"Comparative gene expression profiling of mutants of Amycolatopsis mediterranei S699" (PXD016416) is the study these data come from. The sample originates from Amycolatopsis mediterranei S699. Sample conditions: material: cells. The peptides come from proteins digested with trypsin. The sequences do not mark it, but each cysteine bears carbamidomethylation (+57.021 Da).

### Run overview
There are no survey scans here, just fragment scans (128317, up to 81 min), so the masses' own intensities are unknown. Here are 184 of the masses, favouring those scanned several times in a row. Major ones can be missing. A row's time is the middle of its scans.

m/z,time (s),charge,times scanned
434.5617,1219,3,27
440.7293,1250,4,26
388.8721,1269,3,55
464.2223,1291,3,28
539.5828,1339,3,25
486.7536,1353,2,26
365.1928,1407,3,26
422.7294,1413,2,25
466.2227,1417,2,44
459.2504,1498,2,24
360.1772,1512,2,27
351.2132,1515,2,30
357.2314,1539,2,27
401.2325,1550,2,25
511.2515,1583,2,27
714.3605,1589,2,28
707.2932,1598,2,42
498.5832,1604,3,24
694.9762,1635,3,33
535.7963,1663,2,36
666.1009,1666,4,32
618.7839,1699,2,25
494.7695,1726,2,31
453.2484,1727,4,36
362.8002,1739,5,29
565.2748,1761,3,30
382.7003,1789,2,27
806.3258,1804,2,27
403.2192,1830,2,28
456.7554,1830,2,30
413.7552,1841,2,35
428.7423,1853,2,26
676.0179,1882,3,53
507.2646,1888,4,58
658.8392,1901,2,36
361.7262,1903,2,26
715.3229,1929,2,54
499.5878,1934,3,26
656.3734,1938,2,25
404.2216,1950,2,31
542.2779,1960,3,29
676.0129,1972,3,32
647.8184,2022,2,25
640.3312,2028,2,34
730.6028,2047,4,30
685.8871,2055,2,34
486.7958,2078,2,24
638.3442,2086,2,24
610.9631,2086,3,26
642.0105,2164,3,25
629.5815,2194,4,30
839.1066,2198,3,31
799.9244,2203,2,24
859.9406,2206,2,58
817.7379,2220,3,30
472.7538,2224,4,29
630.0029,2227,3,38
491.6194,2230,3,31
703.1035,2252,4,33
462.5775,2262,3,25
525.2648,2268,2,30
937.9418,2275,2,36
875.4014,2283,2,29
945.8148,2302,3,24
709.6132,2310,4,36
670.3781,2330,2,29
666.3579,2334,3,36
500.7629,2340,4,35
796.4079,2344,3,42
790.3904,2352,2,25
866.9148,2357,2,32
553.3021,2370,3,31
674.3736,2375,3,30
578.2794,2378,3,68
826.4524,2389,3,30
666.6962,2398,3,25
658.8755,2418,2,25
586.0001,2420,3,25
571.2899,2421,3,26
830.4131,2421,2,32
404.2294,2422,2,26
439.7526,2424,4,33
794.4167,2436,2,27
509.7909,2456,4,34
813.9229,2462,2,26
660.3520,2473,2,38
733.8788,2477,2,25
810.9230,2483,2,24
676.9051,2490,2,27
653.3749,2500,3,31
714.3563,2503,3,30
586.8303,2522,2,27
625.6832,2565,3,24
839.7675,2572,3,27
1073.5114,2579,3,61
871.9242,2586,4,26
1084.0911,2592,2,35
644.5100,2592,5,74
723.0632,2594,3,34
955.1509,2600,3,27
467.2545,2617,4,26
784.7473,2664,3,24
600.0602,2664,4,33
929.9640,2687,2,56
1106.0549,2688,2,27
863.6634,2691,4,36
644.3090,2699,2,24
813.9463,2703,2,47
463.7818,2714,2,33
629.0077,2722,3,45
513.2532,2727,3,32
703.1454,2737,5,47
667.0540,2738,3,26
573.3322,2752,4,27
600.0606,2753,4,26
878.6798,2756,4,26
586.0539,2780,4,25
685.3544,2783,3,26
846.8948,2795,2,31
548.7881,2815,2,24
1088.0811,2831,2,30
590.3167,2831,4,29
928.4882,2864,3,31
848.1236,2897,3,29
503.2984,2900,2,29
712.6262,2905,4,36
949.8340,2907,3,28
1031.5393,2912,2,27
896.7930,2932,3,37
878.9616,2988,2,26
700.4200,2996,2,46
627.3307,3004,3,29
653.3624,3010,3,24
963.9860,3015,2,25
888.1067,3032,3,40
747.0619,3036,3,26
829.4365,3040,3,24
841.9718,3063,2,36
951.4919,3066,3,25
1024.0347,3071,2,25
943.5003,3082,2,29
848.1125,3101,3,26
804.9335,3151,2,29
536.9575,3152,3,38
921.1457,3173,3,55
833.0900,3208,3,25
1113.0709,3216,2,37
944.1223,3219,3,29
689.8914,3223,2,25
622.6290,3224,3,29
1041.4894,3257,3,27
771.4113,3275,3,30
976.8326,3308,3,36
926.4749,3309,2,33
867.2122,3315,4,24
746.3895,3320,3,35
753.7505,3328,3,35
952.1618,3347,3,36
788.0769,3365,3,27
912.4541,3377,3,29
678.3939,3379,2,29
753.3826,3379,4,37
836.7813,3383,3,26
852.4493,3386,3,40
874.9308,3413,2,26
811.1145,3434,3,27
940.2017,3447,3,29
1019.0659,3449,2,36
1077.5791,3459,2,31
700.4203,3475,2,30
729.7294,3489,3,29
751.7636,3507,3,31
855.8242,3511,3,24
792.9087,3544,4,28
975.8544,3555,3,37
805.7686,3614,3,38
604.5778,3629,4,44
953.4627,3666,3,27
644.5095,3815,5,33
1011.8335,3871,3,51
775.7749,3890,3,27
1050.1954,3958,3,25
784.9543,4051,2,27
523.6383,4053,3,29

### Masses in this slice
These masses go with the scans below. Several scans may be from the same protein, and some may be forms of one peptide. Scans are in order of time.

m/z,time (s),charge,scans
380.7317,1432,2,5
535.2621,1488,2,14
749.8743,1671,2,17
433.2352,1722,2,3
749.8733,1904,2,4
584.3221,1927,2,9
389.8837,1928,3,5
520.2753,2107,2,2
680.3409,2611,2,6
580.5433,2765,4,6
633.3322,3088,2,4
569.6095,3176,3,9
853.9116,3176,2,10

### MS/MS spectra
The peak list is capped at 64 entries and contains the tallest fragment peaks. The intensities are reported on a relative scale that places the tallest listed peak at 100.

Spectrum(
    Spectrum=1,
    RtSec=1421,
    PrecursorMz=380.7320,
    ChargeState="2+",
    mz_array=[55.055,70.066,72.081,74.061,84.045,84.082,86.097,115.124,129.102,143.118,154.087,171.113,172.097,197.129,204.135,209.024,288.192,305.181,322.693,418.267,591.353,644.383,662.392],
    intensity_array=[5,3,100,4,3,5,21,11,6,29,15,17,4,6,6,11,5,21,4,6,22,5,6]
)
Identified fragments: 204.135 -> y2 +GK, 305.181 -> y3 +T, 418.267 -> y4 +I, 171.113 -> b2 +VA, 129.102 -> y1-H2O, 143.118 -> a2, 72.081 -> immonium V, 74.061 -> immonium T, 84.082 -> immonium K-NH3, 86.097 -> immonium L/I
Peptide: VATAITGK
Confidence in the match: very high, 98%

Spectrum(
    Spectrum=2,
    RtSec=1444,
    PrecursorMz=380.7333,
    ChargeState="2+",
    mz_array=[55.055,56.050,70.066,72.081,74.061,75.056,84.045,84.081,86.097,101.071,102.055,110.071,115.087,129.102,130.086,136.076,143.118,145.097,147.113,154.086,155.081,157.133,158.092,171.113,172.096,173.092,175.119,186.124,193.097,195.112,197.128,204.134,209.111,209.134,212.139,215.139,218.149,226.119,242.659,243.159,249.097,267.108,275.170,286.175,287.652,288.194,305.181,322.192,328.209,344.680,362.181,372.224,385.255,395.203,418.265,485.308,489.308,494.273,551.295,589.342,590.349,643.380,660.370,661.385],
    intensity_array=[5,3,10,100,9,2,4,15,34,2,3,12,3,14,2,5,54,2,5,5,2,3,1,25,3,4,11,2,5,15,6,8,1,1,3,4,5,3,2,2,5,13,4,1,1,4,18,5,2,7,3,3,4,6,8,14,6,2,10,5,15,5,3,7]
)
Same precursor as scan 1 and at about the same time. Shared peaks include that scan's b2, y2, y3 and y4.
Identified fragments: 147.113 -> y1 +K, 204.134 -> y2 +G, 305.181 -> y3 +T, 418.265 -> y4 +I, 590.349 -> y6 +TA, 661.385 -> y7 +A, 171.113 -> b2 +VA, 129.102 -> y1-H2O, 130.086 -> y1-NH3, 186.124 -> y2-H2O, 643.380 -> y7-H2O, 322.192 -> y7-H2O++, 143.118 -> a2, 145.097 -> internal AT-CO, 155.081 -> internal AT-H2O, 173.092 -> internal AT, 197.128 -> internal IT-H2O, 215.139 -> internal IT, 286.175 -> internal TAI, 72.081 -> immonium V, 74.061 -> immonium T, 84.081 -> immonium K-NH3, 86.097 -> immonium L/I
Peptide: VATAITGK
Confidence in the match: very high, 99%

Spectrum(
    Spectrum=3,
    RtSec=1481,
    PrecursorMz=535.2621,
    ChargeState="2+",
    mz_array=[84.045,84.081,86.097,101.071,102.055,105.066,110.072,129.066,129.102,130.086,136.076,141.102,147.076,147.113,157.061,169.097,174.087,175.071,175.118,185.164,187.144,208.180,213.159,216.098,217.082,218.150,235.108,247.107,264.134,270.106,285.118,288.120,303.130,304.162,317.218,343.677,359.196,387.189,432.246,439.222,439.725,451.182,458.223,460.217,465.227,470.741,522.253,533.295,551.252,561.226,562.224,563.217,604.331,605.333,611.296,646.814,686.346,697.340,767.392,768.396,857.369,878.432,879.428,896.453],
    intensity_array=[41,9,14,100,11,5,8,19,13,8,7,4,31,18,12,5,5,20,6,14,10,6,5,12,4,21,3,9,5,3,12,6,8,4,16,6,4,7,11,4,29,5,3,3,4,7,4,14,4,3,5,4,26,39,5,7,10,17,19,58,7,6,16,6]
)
Identified fragments: 147.113 -> y1 +K, 218.150 -> y2 +A, 317.218 -> y3 +V, 432.246 -> y4 +D, 533.295 -> y5 +T, 604.331 -> y6 +A, 767.392 -> y7 +Y, 175.071 -> b2 +SS, 303.130 -> b3 +Q, 129.102 -> y1-H2O, 130.086 -> y1-NH3, 878.432 -> y8-NH3, 439.222 -> y8-H2O++, 157.061 -> b2-H2O, 285.118 -> b3-H2O, 147.076 -> a2, 270.106 -> internal ATD-H2O, 288.120 -> internal ATD, 387.189 -> internal ATDV, 451.182 -> internal YATD, 84.045 -> immonium Q-NH3, 84.081 -> immonium K-NH3, 101.071 -> immonium Q, 136.076 -> immonium Y
Peptide: SSQYATDVAK
Confidence in the match: very high, 99%

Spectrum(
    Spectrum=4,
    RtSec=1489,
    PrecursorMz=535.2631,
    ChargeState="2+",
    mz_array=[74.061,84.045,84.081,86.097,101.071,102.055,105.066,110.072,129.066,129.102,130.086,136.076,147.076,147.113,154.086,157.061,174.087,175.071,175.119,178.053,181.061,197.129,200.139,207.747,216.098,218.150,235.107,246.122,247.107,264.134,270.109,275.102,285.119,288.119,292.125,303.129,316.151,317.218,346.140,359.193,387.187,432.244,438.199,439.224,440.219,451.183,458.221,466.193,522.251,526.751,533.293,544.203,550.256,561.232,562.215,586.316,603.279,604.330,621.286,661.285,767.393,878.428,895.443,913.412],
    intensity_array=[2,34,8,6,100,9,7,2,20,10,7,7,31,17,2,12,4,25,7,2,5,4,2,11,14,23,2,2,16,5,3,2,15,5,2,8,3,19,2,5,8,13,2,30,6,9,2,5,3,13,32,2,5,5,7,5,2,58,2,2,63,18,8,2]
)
The same precursor as scan 3 and at about the same time. The peaks in common include scan 3's b3, y1, y2, y3, y4, y5, y6 and y7.
Identified fragments: 147.113 -> y1 +K, 218.150 -> y2 +A, 317.218 -> y3 +V, 432.244 -> y4 +D, 533.293 -> y5 +T, 604.330 -> y6 +A, 767.393 -> y7 +Y, 895.443 -> y8 +Q, 175.071 -> b2 +SS, 303.129 -> b3 +Q, 466.193 -> b4 +Y, 129.102 -> y1-H2O, 130.086 -> y1-NH3, 200.139 -> y2-H2O, 586.316 -> y6-H2O, 878.428 -> y8-NH3, 439.224 -> y8-H2O++, 157.061 -> b2-H2O, 285.119 -> b3-H2O, 147.076 -> a2, 438.199 -> a4, 526.751 -> precursor-NH3++, 216.098 -> internal SQ, 235.107 -> internal YA, 270.109 -> internal ATD-H2O, 288.119 -> internal ATD, 316.151 -> internal TDV, 387.187 -> internal ATDV, 451.183 -> internal YATD, 74.061 -> immonium T, 84.045 -> immonium Q-NH3, 84.081 -> immonium K-NH3, 101.071 -> immonium Q, 136.076 -> immonium Y
Peptide: SSQYATDVAK
Confidence in the match: very high, 99%

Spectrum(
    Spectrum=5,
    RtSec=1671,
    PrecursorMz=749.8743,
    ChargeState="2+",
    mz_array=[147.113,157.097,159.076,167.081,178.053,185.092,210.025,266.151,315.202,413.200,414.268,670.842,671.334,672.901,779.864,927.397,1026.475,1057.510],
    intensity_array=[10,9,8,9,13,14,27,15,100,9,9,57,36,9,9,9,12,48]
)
Identified fragments: 147.113 -> y1 +K, 315.202 -> y3 +PA, 414.268 -> y4 +V, 1057.510 -> y9, 670.842 -> y12++ +PSV, 159.076 -> b2 +AS, 157.097 -> internal SP-CO, 167.081 -> internal SP-H2O, 185.092 -> internal SP, 413.200 -> internal PSVE
Peptide: ASPSVEEEQQVPAK
Confidence in the match: high, 90%

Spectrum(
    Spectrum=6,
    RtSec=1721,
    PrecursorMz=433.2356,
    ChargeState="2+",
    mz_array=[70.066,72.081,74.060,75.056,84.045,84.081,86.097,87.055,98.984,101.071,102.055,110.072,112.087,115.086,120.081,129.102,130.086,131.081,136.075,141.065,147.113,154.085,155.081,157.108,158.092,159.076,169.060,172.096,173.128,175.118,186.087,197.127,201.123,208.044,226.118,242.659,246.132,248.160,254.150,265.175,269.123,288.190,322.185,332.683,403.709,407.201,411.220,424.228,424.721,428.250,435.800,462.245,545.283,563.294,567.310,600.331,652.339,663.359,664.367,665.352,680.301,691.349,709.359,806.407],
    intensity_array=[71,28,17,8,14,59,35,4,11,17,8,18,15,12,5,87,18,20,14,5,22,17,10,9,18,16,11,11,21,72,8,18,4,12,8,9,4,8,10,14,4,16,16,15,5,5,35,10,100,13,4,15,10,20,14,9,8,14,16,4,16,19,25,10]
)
Identified fragments: 175.118 -> y1 +R, 652.339 -> y5, 709.359 -> y6 +G, 462.245 -> b4, 563.294 -> b5 +T, 691.349 -> b6 +Q, 157.108 -> y1-H2O, 158.092 -> y1-NH3, 545.283 -> b5-H2O, 663.359 -> a6, 424.228 -> precursor-H2O++, 424.721 -> precursor-NH3++, 74.060 -> immonium T, 84.045 -> immonium Q-NH3, 101.071 -> immonium Q, 112.087 -> immonium R-NH3, 120.081 -> immonium F
Peptide: RGTFTQR
Confidence in the match: very high, 98%

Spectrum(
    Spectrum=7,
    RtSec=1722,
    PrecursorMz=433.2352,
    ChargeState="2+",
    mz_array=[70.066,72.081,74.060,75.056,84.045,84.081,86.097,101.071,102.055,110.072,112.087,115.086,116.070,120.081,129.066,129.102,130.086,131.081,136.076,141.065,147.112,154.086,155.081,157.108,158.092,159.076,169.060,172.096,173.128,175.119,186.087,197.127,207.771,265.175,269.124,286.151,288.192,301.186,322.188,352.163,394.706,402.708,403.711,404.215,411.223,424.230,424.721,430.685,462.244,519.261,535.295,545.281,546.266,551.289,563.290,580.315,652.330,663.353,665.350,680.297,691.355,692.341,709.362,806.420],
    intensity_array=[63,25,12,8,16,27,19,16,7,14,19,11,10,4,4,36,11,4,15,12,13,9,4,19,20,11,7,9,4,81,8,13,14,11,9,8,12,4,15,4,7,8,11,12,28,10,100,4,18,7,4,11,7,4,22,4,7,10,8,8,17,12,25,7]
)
The same precursor as scan 6 and at about the same time. Shared peaks include that scan's b4, b5, b6, y1, y5 and y6.
Identified fragments: 175.119 -> y1 +R, 551.289 -> y4 +FTQ, 652.330 -> y5 +T, 709.362 -> y6 +G, 462.244 -> b4, 563.290 -> b5 +T, 691.355 -> b6 +Q, 157.108 -> y1-H2O, 158.092 -> y1-NH3, 286.151 -> y2-NH3, 692.341 -> y6-NH3, 545.281 -> b5-H2O, 546.266 -> b5-NH3, 535.295 -> a5, 663.353 -> a6, 424.230 -> precursor-H2O++, 424.721 -> precursor-NH3++, 74.060 -> immonium T, 84.045 -> immonium Q-NH3, 101.071 -> immonium Q, 112.087 -> immonium R-NH3, 120.081 -> immonium F
Peptide: RGTFTQR
Confidence in the match: very high, 99%

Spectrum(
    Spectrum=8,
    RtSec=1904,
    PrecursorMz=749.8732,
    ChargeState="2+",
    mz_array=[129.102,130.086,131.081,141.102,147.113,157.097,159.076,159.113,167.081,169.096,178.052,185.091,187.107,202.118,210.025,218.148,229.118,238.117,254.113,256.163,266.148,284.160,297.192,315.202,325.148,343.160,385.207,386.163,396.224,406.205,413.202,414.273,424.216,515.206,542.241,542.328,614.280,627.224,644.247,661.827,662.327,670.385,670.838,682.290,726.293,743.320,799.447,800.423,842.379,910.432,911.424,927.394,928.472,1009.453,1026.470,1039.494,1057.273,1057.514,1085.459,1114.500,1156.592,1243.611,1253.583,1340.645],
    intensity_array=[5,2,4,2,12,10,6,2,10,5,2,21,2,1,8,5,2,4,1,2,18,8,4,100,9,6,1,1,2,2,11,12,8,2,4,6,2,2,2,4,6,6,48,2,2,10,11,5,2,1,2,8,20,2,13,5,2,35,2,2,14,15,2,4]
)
The same precursor as scan 5, but 4 min later. Shared peaks include scan 5's b2, y1, y3, y4, y9 and y12++.
Identified fragments: 147.113 -> y1 +K, 218.148 -> y2 +A, 315.202 -> y3 +P, 414.273 -> y4 +V, 542.328 -> y5 +Q, 670.385 -> y6 +Q, 928.472 -> y8 +EE, 1057.514 -> y9 +E, 1156.592 -> y10 +V, 1243.611 -> y11 +S, 670.838 -> y12++ +P, 159.076 -> b2 +AS, 343.160 -> b4 +PS, 129.102 -> y1-H2O, 130.086 -> y1-NH3, 297.192 -> y3-H2O, 1039.494 -> y9-H2O, 661.827 -> y12-H2O++, 662.327 -> y12-NH3++, 238.117 -> b3-H2O, 325.148 -> b4-H2O, 424.216 -> b5-H2O, 131.081 -> a2, 141.102 -> internal PA-CO, 157.097 -> internal SP-CO, 159.113 -> internal SV-CO, 167.081 -> internal SP-H2O, 169.096 -> internal PA, 185.091 -> internal SP, 187.107 -> internal SV, 229.118 -> internal VE, 266.148 -> internal PSV-H2O, 284.160 -> internal PSV, 386.163 -> internal EQQ, 396.224 -> internal QVPA, 413.202 -> internal PSVE, 515.206 -> internal EEQQ, 542.241 -> internal PSVEE
Peptide: ASPSVEEEQQVPAK
Confidence in the match: very high, 99%

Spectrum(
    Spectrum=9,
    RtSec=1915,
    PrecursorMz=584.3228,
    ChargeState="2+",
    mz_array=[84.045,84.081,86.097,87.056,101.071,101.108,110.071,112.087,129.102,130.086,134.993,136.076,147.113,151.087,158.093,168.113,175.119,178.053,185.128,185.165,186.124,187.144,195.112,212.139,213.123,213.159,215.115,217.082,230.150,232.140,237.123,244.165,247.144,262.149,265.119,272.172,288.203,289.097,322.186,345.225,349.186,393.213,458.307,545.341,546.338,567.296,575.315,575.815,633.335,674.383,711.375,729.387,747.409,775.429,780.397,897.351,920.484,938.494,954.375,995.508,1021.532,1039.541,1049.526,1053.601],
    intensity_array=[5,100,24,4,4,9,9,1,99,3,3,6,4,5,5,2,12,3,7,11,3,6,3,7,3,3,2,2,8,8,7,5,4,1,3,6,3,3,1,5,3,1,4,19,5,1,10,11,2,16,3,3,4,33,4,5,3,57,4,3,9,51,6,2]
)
Identified fragments: 175.119 -> y1 +R, 232.140 -> y2 +G, 345.225 -> y3 +I, 458.307 -> y4 +L, 545.341 -> y5 +S, 674.383 -> y6 +E, 775.429 -> y7 +T, 938.494 -> y8 +Y, 1039.541 -> y9 +T, 230.150 -> b2 +KT, 393.213 -> b3 +Y, 158.093 -> y1-NH3, 215.115 -> y2-NH3, 920.484 -> y8-H2O, 1021.532 -> y9-H2O, 212.139 -> b2-H2O, 213.123 -> b2-NH3, 101.108 -> a1, 575.315 -> precursor-H2O++, 217.082 -> internal ES, 237.123 -> internal TY-CO, 265.119 -> internal TY, 84.045 -> immonium E-H2O, 84.081 -> immonium K-NH3, 86.097 -> immonium L/I, 112.087 -> immonium R-NH3, 136.076 -> immonium Y, 575.815 -> precursor-H2O++ M+1
Peptide: KTYTESLIGR
Confidence in the match: very high, 99%

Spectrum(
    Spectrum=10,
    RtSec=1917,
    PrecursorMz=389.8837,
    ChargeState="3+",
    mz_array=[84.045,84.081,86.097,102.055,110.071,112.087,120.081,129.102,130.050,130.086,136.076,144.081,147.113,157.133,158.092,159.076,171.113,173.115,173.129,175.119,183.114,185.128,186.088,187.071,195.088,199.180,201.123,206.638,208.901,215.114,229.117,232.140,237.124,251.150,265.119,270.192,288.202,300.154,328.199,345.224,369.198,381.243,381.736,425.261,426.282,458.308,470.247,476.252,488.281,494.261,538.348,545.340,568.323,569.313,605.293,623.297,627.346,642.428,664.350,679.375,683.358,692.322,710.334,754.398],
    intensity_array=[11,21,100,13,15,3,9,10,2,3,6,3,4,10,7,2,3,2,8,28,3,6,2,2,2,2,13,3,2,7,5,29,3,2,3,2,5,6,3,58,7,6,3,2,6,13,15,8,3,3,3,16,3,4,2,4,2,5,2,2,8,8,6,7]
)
The same neutral mass as scan 9, in a different charge state and at about the same time. Shared peaks include that scan's y1, y2, y3, y4 and y5.
Identified fragments: 175.119 -> y1 +R, 232.140 -> y2 +G, 345.224 -> y3 +I, 173.115 -> y3++, 458.308 -> y4 +L, 545.340 -> y5 +S, 494.261 -> b4, 623.297 -> b5 +E, 710.334 -> b6 +S, 158.092 -> y1-NH3, 215.114 -> y2-NH3, 328.199 -> y3-NH3, 476.252 -> b4-H2O, 605.293 -> b5-H2O, 692.322 -> b6-H2O, 171.113 -> internal IG, 173.129 -> internal SL-CO, 183.114 -> internal SL-H2O, 201.123 -> internal SL, 237.124 -> internal TY-CO, 265.119 -> internal TY, 84.045 -> immonium E-H2O, 84.081 -> immonium K-NH3, 86.097 -> immonium L/I, 102.055 -> immonium E, 112.087 -> immonium R-NH3, 136.076 -> immonium Y
Peptide: KTYTESLIGR
Confidence in the match: very high, 99%
Apparently also in the isolation window: LADLANVTGHR, 3+, precursor 389.55. Ions: 185.128 -> b2, 300.154 -> b3, 369.198 -> y3, 470.247 -> y4, 569.313 -> y5, 683.358 -> y6, 754.398 -> y7

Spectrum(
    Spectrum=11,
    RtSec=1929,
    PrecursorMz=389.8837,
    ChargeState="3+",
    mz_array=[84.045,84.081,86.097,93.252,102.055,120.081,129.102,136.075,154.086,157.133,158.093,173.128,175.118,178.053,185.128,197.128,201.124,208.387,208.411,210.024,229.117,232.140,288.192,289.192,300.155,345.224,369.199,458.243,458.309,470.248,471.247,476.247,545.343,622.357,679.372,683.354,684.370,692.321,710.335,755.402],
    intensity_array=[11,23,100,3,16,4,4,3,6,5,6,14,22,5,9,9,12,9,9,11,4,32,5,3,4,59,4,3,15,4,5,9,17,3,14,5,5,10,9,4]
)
The same precursor as scan 10 and at about the same time. Recurring here: scan 10's b6, y1, y2, y3, y4 and y5.
Identified fragments: 175.118 -> y1 +R, 232.140 -> y2 +G, 345.224 -> y3 +I, 458.309 -> y4 +L, 545.343 -> y5 +S, 710.335 -> b6, 158.093 -> y1-NH3, 476.247 -> b4-H2O, 692.321 -> b6-H2O, 173.128 -> internal SL-CO, 201.124 -> internal SL, 84.045 -> immonium E-H2O, 84.081 -> immonium K-NH3, 86.097 -> immonium L/I, 102.055 -> immonium E, 136.075 -> immonium Y
Peptide: KTYTESLIGR
Confidence in the match: very high, 99%
Apparently also in the isolation window: LADLANVTGHR, 3+, precursor 389.55. Ions: 185.128 -> b2, 300.155 -> b3, 369.199 -> y3, 470.248 -> y4, 683.354 -> y6

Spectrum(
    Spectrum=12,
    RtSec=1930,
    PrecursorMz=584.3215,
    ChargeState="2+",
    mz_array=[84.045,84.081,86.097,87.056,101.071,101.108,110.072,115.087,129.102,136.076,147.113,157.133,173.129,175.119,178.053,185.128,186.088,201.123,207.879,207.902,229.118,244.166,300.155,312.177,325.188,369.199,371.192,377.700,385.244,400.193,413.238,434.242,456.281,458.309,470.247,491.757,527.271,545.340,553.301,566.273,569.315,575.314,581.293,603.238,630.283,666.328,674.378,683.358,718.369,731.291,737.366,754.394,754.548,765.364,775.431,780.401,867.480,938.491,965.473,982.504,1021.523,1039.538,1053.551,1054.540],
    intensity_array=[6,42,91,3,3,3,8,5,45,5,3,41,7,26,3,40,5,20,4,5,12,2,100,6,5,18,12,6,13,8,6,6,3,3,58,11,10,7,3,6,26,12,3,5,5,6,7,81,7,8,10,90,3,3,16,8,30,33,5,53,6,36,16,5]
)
Same neutral mass as scan 10, in a different charge state and at about the same time. Recurring here: that scan's y1, y4 and y5.
Identified fragments: 175.119 -> y1 +R, 458.309 -> y4 +LIG, 545.340 -> y5 +S, 674.378 -> y6 +E, 775.431 -> y7 +T, 938.491 -> y8 +Y, 1039.538 -> y9 +T, 1021.523 -> y9-H2O, 101.108 -> a1, 575.314 -> precursor-H2O++, 84.045 -> immonium E-H2O, 84.081 -> immonium K-NH3, 86.097 -> immonium L/I, 136.076 -> immonium Y
Peptide: KTYTESLIGR
Confidence in the match: very high, 99%
Apparently also in the isolation window: LADLANVTGHR, 2+, precursor 583.82. Ions: 185.128 -> b2, 300.155 -> b3, 312.177 -> y2, 369.199 -> y3, 413.238 -> b4, 470.247 -> y4, 569.315 -> y5, 683.358 -> y6, 754.394 -> y7, 867.480 -> y8, 982.504 -> y9

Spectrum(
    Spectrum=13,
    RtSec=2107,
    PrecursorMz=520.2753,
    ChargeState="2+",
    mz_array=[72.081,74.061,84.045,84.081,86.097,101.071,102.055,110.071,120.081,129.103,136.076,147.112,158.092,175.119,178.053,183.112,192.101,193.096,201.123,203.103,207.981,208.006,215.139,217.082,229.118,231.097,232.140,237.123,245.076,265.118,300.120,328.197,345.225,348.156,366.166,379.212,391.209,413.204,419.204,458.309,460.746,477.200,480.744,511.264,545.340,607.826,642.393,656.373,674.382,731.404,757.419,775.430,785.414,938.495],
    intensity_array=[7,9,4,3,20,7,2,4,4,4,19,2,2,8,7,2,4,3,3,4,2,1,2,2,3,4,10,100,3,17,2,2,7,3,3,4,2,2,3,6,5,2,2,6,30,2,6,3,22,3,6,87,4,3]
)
Against scan 12, the neutral mass is about 128.09 Da lighter. The peaks in common include scan 12's y1, y4, y5, y6, y7 and y8.
Identified fragments: 175.119 -> y1 +R, 232.140 -> y2 +G, 345.225 -> y3 +I, 458.309 -> y4 +L, 545.340 -> y5 +S, 674.382 -> y6 +E, 775.430 -> y7 +T, 938.495 -> y8 +Y, 265.118 -> b2 +TY, 366.166 -> b3 +T, 158.092 -> y1-NH3, 328.197 -> y3-NH3, 656.373 -> y6-H2O, 757.419 -> y7-H2O, 379.212 -> y7-H2O++, 460.746 -> y8-H2O++, 348.156 -> b3-H2O, 477.200 -> b4-H2O, 74.061 -> a1, 237.123 -> a2, 511.264 -> precursor-H2O++, 183.112 -> internal SL-H2O, 201.123 -> internal SL, 203.103 -> internal TE-CO, 217.082 -> internal ES, 231.097 -> internal TE, 84.045 -> immonium E-H2O, 86.097 -> immonium L/I, 102.055 -> immonium E, 136.076 -> immonium Y
Peptide: TYTESLIGR
Confidence in the match: very high, 99%

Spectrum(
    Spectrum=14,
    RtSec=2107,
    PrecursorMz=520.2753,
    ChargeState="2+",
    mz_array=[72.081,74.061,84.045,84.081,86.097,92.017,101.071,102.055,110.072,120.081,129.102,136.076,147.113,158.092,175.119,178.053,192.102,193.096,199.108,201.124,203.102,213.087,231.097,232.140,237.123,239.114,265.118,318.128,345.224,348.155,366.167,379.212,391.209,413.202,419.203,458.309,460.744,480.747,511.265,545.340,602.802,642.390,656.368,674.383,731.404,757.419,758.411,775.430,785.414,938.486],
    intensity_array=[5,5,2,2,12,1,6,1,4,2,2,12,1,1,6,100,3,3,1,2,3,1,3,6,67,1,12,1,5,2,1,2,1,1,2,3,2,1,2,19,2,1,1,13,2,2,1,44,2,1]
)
The same precursor as scan 13 and at about the same time. Shared peaks include scan 13's y1, y2, y3, y4, y5, y6, y7 and y8.
Identified fragments: 175.119 -> y1 +R, 232.140 -> y2 +G, 345.224 -> y3 +I, 458.309 -> y4 +L, 545.340 -> y5 +S, 674.383 -> y6 +E, 775.430 -> y7 +T, 938.486 -> y8 +Y, 265.118 -> b2 +TY, 366.167 -> b3 +T, 158.092 -> y1-NH3, 656.368 -> y6-H2O, 757.419 -> y7-H2O, 379.212 -> y7-H2O++, 460.744 -> y8-H2O++, 348.155 -> b3-H2O, 74.061 -> a1, 237.123 -> a2, 511.265 -> precursor-H2O++, 201.124 -> internal SL, 203.102 -> internal TE-CO, 213.087 -> internal TE-H2O, 231.097 -> internal TE, 318.128 -> internal TES, 84.045 -> immonium E-H2O, 86.097 -> immonium L/I, 102.055 -> immonium E, 136.076 -> immonium Y
Peptide: TYTESLIGR
Confidence in the match: very high, 99%

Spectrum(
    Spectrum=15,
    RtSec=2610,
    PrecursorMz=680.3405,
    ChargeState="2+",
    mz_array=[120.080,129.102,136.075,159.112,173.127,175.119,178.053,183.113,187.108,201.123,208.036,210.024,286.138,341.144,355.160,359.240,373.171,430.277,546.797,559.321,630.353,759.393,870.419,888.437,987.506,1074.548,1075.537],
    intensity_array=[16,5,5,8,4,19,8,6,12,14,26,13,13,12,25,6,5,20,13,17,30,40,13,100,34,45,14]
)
Identified fragments: 175.119 -> y1 +R, 359.240 -> y3 +AL, 430.277 -> y4 +A, 559.321 -> y5 +E, 630.353 -> y6 +A, 759.393 -> y7 +E, 888.437 -> y8 +E, 987.506 -> y9 +V, 1074.548 -> y10 +S, 286.138 -> b3 +GDI, 373.171 -> b4 +S, 870.419 -> y8-H2O, 355.160 -> b4-H2O, 159.112 -> internal SV-CO, 173.127 -> internal IS-CO, 183.113 -> internal IS-H2O, 187.108 -> internal SV, 201.123 -> internal IS
Peptide: GDISVEEAEAALR
Confidence in the match: very high, 99%

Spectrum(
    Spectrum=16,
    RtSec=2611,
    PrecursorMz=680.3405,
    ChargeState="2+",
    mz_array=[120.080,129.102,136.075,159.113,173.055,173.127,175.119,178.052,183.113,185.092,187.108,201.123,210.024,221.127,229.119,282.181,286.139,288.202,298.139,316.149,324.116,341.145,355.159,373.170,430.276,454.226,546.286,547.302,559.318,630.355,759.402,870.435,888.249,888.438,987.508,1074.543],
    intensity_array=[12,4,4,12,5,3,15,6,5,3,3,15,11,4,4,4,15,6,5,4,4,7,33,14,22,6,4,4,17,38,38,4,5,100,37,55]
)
The same precursor as scan 15 and at about the same time. Shared peaks include that scan's y1, y4, y5, y6, y7, y8, y9 and y10.
Identified fragments: 175.119 -> y1 +R, 288.202 -> y2 +L, 430.276 -> y4 +AA, 559.318 -> y5 +E, 630.355 -> y6 +A, 759.402 -> y7 +E, 888.438 -> y8 +E, 987.508 -> y9 +V, 1074.543 -> y10 +S, 173.055 -> b2 +GD, 286.139 -> b3 +I, 373.170 -> b4 +S, 870.435 -> y8-H2O, 355.159 -> b4-H2O, 454.226 -> b5-H2O, 159.113 -> internal SV-CO, 173.127 -> internal IS-CO, 183.113 -> internal IS-H2O, 187.108 -> internal SV, 201.123 -> internal IS, 229.119 -> internal DI, 298.139 -> internal DIS-H2O, 316.149 -> internal DIS
Peptide: GDISVEEAEAALR
Confidence in the match: very high, 99%

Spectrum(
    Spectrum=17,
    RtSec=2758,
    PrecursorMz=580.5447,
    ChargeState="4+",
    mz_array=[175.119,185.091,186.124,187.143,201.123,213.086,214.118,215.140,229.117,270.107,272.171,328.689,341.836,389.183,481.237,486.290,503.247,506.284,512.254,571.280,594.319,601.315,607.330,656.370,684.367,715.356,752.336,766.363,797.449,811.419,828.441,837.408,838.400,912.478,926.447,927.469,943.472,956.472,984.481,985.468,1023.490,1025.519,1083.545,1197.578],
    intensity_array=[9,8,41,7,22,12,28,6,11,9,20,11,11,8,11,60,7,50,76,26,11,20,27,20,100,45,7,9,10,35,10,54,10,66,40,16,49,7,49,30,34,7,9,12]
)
Identified fragments: 175.119 -> y1 +R, 272.171 -> y2 +P, 506.284 -> y4 +PH, 607.330 -> y5 +T, 811.419 -> y7 +GF, 926.447 -> y8 +D, 1023.490 -> y9 +P, 512.254 -> y9++, 341.836 -> y9+++, 215.140 -> b2 +TL, 481.237 -> b4 +EH, 594.319 -> b5 +I, 766.363 -> b7 +GD, 837.408 -> b8 +A, 984.481 -> b9 +F, 1083.545 -> b10 +V, 1197.578 -> b11 +N, 503.247 -> y9-H2O++, 187.143 -> a2, 185.091 -> internal PD-CO, 186.124 -> internal VN-CO, 213.086 -> internal PD, 214.118 -> internal VN, 270.107 -> internal PDG
Peptide: TLEHIGDAFVNVPDGFTPHPR
Confidence in the match: very high, 99%
Apparently also in the isolation window: LRDEGLLDLNDPLEK, 3+, precursor 580.64. Ions: 486.290 -> y4, 571.280 -> b5, 601.315 -> y5, 684.367 -> b6, 715.356 -> y6, 797.449 -> b7, 828.441 -> y7, 912.478 -> b8, 943.472 -> y8

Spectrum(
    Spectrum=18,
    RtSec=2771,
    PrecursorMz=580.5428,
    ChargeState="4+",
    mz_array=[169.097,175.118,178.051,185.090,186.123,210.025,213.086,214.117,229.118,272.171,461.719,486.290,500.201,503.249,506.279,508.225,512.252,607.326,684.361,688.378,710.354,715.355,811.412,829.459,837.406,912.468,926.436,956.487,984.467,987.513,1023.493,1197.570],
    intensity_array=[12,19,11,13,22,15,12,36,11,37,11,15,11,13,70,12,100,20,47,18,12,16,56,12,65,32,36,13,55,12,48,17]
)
The same precursor as scan 17 and at about the same time. Shared peaks include scan 17's y1, y2, y4, y5, y7, y8, y9 and y9++.
Identified fragments: 175.118 -> y1 +R, 272.171 -> y2 +P, 506.279 -> y4 +PH, 607.326 -> y5 +T, 811.412 -> y7 +GF, 926.436 -> y8 +D, 1023.493 -> y9 +P, 512.252 -> y9++, 837.406 -> b8, 984.467 -> b9 +F, 1197.570 -> b11 +VN, 503.249 -> y9-H2O++, 185.090 -> internal PD-CO, 186.123 -> internal VN-CO, 213.086 -> internal PD, 214.117 -> internal VN
Peptide: TLEHIGDAFVNVPDGFTPHPR
Confidence in the match: very high, 99%
Apparently also in the isolation window: LRDEGLLDLNDPLEK, 3+, precursor 580.64. Ions: 486.290 -> y4, 684.361 -> b6, 715.355 -> y6, 912.468 -> b8

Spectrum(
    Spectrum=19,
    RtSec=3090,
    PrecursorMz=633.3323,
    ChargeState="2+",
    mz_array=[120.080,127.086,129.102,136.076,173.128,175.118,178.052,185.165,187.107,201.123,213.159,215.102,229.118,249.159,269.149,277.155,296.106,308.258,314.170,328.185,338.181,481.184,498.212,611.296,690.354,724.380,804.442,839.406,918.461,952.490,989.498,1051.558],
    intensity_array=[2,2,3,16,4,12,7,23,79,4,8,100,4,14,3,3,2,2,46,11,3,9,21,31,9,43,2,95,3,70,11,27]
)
Identified fragments: 175.118 -> y1 +R, 338.181 -> y2 +Y, 498.212 -> y3 +C, 611.296 -> y4 +I, 724.380 -> y5 +L, 839.406 -> y6 +D, 952.490 -> y7 +I, 1051.558 -> y8 +V, 215.102 -> b2 +DV, 314.170 -> b3 +V, 481.184 -> y3-NH3, 187.107 -> a2, 185.165 -> internal VI-CO, 201.123 -> internal ID-CO, 213.159 -> internal VI, 229.118 -> internal ID, 328.185 -> internal VID, 136.076 -> immonium Y
Peptide: DVVIDLICYR
Confidence in the match: very high, 99%

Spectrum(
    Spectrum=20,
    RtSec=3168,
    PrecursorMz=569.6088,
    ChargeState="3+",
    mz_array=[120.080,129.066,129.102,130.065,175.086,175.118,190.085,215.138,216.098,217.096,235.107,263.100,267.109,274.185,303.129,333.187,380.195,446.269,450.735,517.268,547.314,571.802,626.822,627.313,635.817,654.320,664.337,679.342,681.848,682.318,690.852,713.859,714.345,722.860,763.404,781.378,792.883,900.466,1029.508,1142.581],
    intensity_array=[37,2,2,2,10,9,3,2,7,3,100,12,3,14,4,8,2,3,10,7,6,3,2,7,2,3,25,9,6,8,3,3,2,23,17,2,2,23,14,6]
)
Identified fragments: 175.118 -> y1 +R, 274.185 -> y2 +V, 517.268 -> y4 +NE, 664.337 -> y5 +F, 763.404 -> y6 +V, 900.466 -> y7 +H, 450.735 -> y7++, 1029.508 -> y8 +E, 1142.581 -> y9 +L, 571.802 -> y9++, 635.817 -> y10++ +Q, 679.342 -> y11++ +S, 722.860 -> y12++ +S, 263.100 -> b2 +DF, 626.822 -> y10-H2O++, 627.313 -> y10-NH3++, 713.859 -> y12-H2O++, 714.345 -> y12-NH3++, 235.107 -> a2, 216.098 -> internal SQ, 267.109 -> internal EH, 303.129 -> internal SSQ, 120.080 -> immonium F
Peptide: DFSSQLEHVFNEVR
Confidence in the match: very high, 99%

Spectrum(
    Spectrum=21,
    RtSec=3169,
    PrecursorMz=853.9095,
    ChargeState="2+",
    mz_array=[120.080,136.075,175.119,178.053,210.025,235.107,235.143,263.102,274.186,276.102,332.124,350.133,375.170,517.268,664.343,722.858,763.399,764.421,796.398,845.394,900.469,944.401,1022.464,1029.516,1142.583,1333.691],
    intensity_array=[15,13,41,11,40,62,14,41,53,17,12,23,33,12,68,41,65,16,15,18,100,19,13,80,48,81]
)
Same neutral mass as scan 20, at another charge and at about the same time. The peaks in common include scan 20's y2, y4, y5, y6, y7, y8, y9 and y12++.
Identified fragments: 175.119 -> y1 +R, 274.186 -> y2 +V, 517.268 -> y4 +NE, 664.343 -> y5 +F, 763.399 -> y6 +V, 900.469 -> y7 +H, 1029.516 -> y8 +E, 1142.583 -> y9 +L, 722.858 -> y12++ +SSQ, 796.398 -> y13++ +F, 263.102 -> b2 +DF, 350.133 -> b3 +S, 944.401 -> b8, 332.124 -> b3-H2O, 235.107 -> a2, 845.394 -> precursor-NH3++, 120.080 -> immonium F
Peptide: DFSSQLEHVFNEVR
Confidence in the match: very high, 99%

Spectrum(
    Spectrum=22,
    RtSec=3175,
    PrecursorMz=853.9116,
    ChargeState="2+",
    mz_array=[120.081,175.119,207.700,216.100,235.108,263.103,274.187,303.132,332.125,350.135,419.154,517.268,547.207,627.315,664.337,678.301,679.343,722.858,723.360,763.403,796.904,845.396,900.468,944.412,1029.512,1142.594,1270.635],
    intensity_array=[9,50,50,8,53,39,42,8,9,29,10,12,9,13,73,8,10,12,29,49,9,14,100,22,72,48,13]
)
The same neutral mass as scan 20, in a different charge state and at about the same time. Recurring here: that scan's y4, y5, y6, y7, y8, y9, y11++ and y12++.
Identified fragments: 175.119 -> y1 +R, 274.187 -> y2 +V, 517.268 -> y4 +NE, 664.337 -> y5 +F, 763.403 -> y6 +V, 900.468 -> y7 +H, 1029.512 -> y8 +E, 1142.594 -> y9 +L, 1270.635 -> y10 +Q, 679.343 -> y11++ +S, 722.858 -> y12++ +S, 263.103 -> b2 +DF, 350.135 -> b3 +S, 678.301 -> b6 +SQL, 944.412 -> b8 +EH, 627.315 -> y10-NH3++, 332.125 -> b3-H2O, 419.154 -> b4-H2O, 547.207 -> b5-H2O, 235.108 -> a2, 845.396 -> precursor-NH3++, 120.081 -> immonium F
Peptide: DFSSQLEHVFNEVR
Confidence in the match: very high, 99%

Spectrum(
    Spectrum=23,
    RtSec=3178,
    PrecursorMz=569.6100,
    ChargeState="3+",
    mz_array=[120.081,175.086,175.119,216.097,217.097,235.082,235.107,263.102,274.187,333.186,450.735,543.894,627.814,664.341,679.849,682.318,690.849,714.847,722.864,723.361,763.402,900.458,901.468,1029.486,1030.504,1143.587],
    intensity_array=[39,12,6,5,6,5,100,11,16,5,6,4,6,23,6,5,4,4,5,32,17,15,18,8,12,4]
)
The same neutral mass as scan 22, in a different charge state and at about the same time. The peaks in common include that scan's b2, y1, y2, y5, y6, y7 and y12++.
Identified fragments: 175.119 -> y1 +R, 274.187 -> y2 +V, 664.341 -> y5 +FNE, 763.402 -> y6 +V, 900.458 -> y7 +H, 450.735 -> y7++, 722.864 -> y12++, 263.102 -> b2 +DF, 235.107 -> a2, 216.097 -> internal SQ, 120.081 -> immonium F
Peptide: DFSSQLEHVFNEVR
Confidence in the match: high, 90%

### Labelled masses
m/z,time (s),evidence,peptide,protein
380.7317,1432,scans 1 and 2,VATAITGK,kgd
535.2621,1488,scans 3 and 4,SSQYATDVAK,kgd
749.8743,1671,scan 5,ASPSVEEEQQVPAK,kgd
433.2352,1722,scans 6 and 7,RGTFTQR,kgd
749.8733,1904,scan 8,ASPSVEEEQQVPAK,kgd
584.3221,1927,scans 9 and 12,KTYTESLIGR,kgd
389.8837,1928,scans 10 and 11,KTYTESLIGR,kgd
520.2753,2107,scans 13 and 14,TYTESLIGR,kgd
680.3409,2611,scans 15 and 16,GDISVEEAEAALR,kgd
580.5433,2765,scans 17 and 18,TLEHIGDAFVNVPDGFTPHPR,kgd
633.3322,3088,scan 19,DVVIDLICYR,kgd
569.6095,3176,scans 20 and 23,DFSSQLEHVFNEVR,kgd
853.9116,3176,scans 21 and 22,DFSSQLEHVFNEVR,kgd

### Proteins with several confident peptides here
- Scans 1, 2, 3, 4, 5, 6, 7, 8, 9, 10, 11, 12, 13, 14, 15, 16, 17, 18, 19, 20, 21, 22 and 23: 10 peptides of Alpha-ketoglutarate decarboxylase (kgd, A0A9R0P5B5). These scans cover residues 709-718, 752-761, 790-826, 835-877 and 923-929 of its 1235 residues.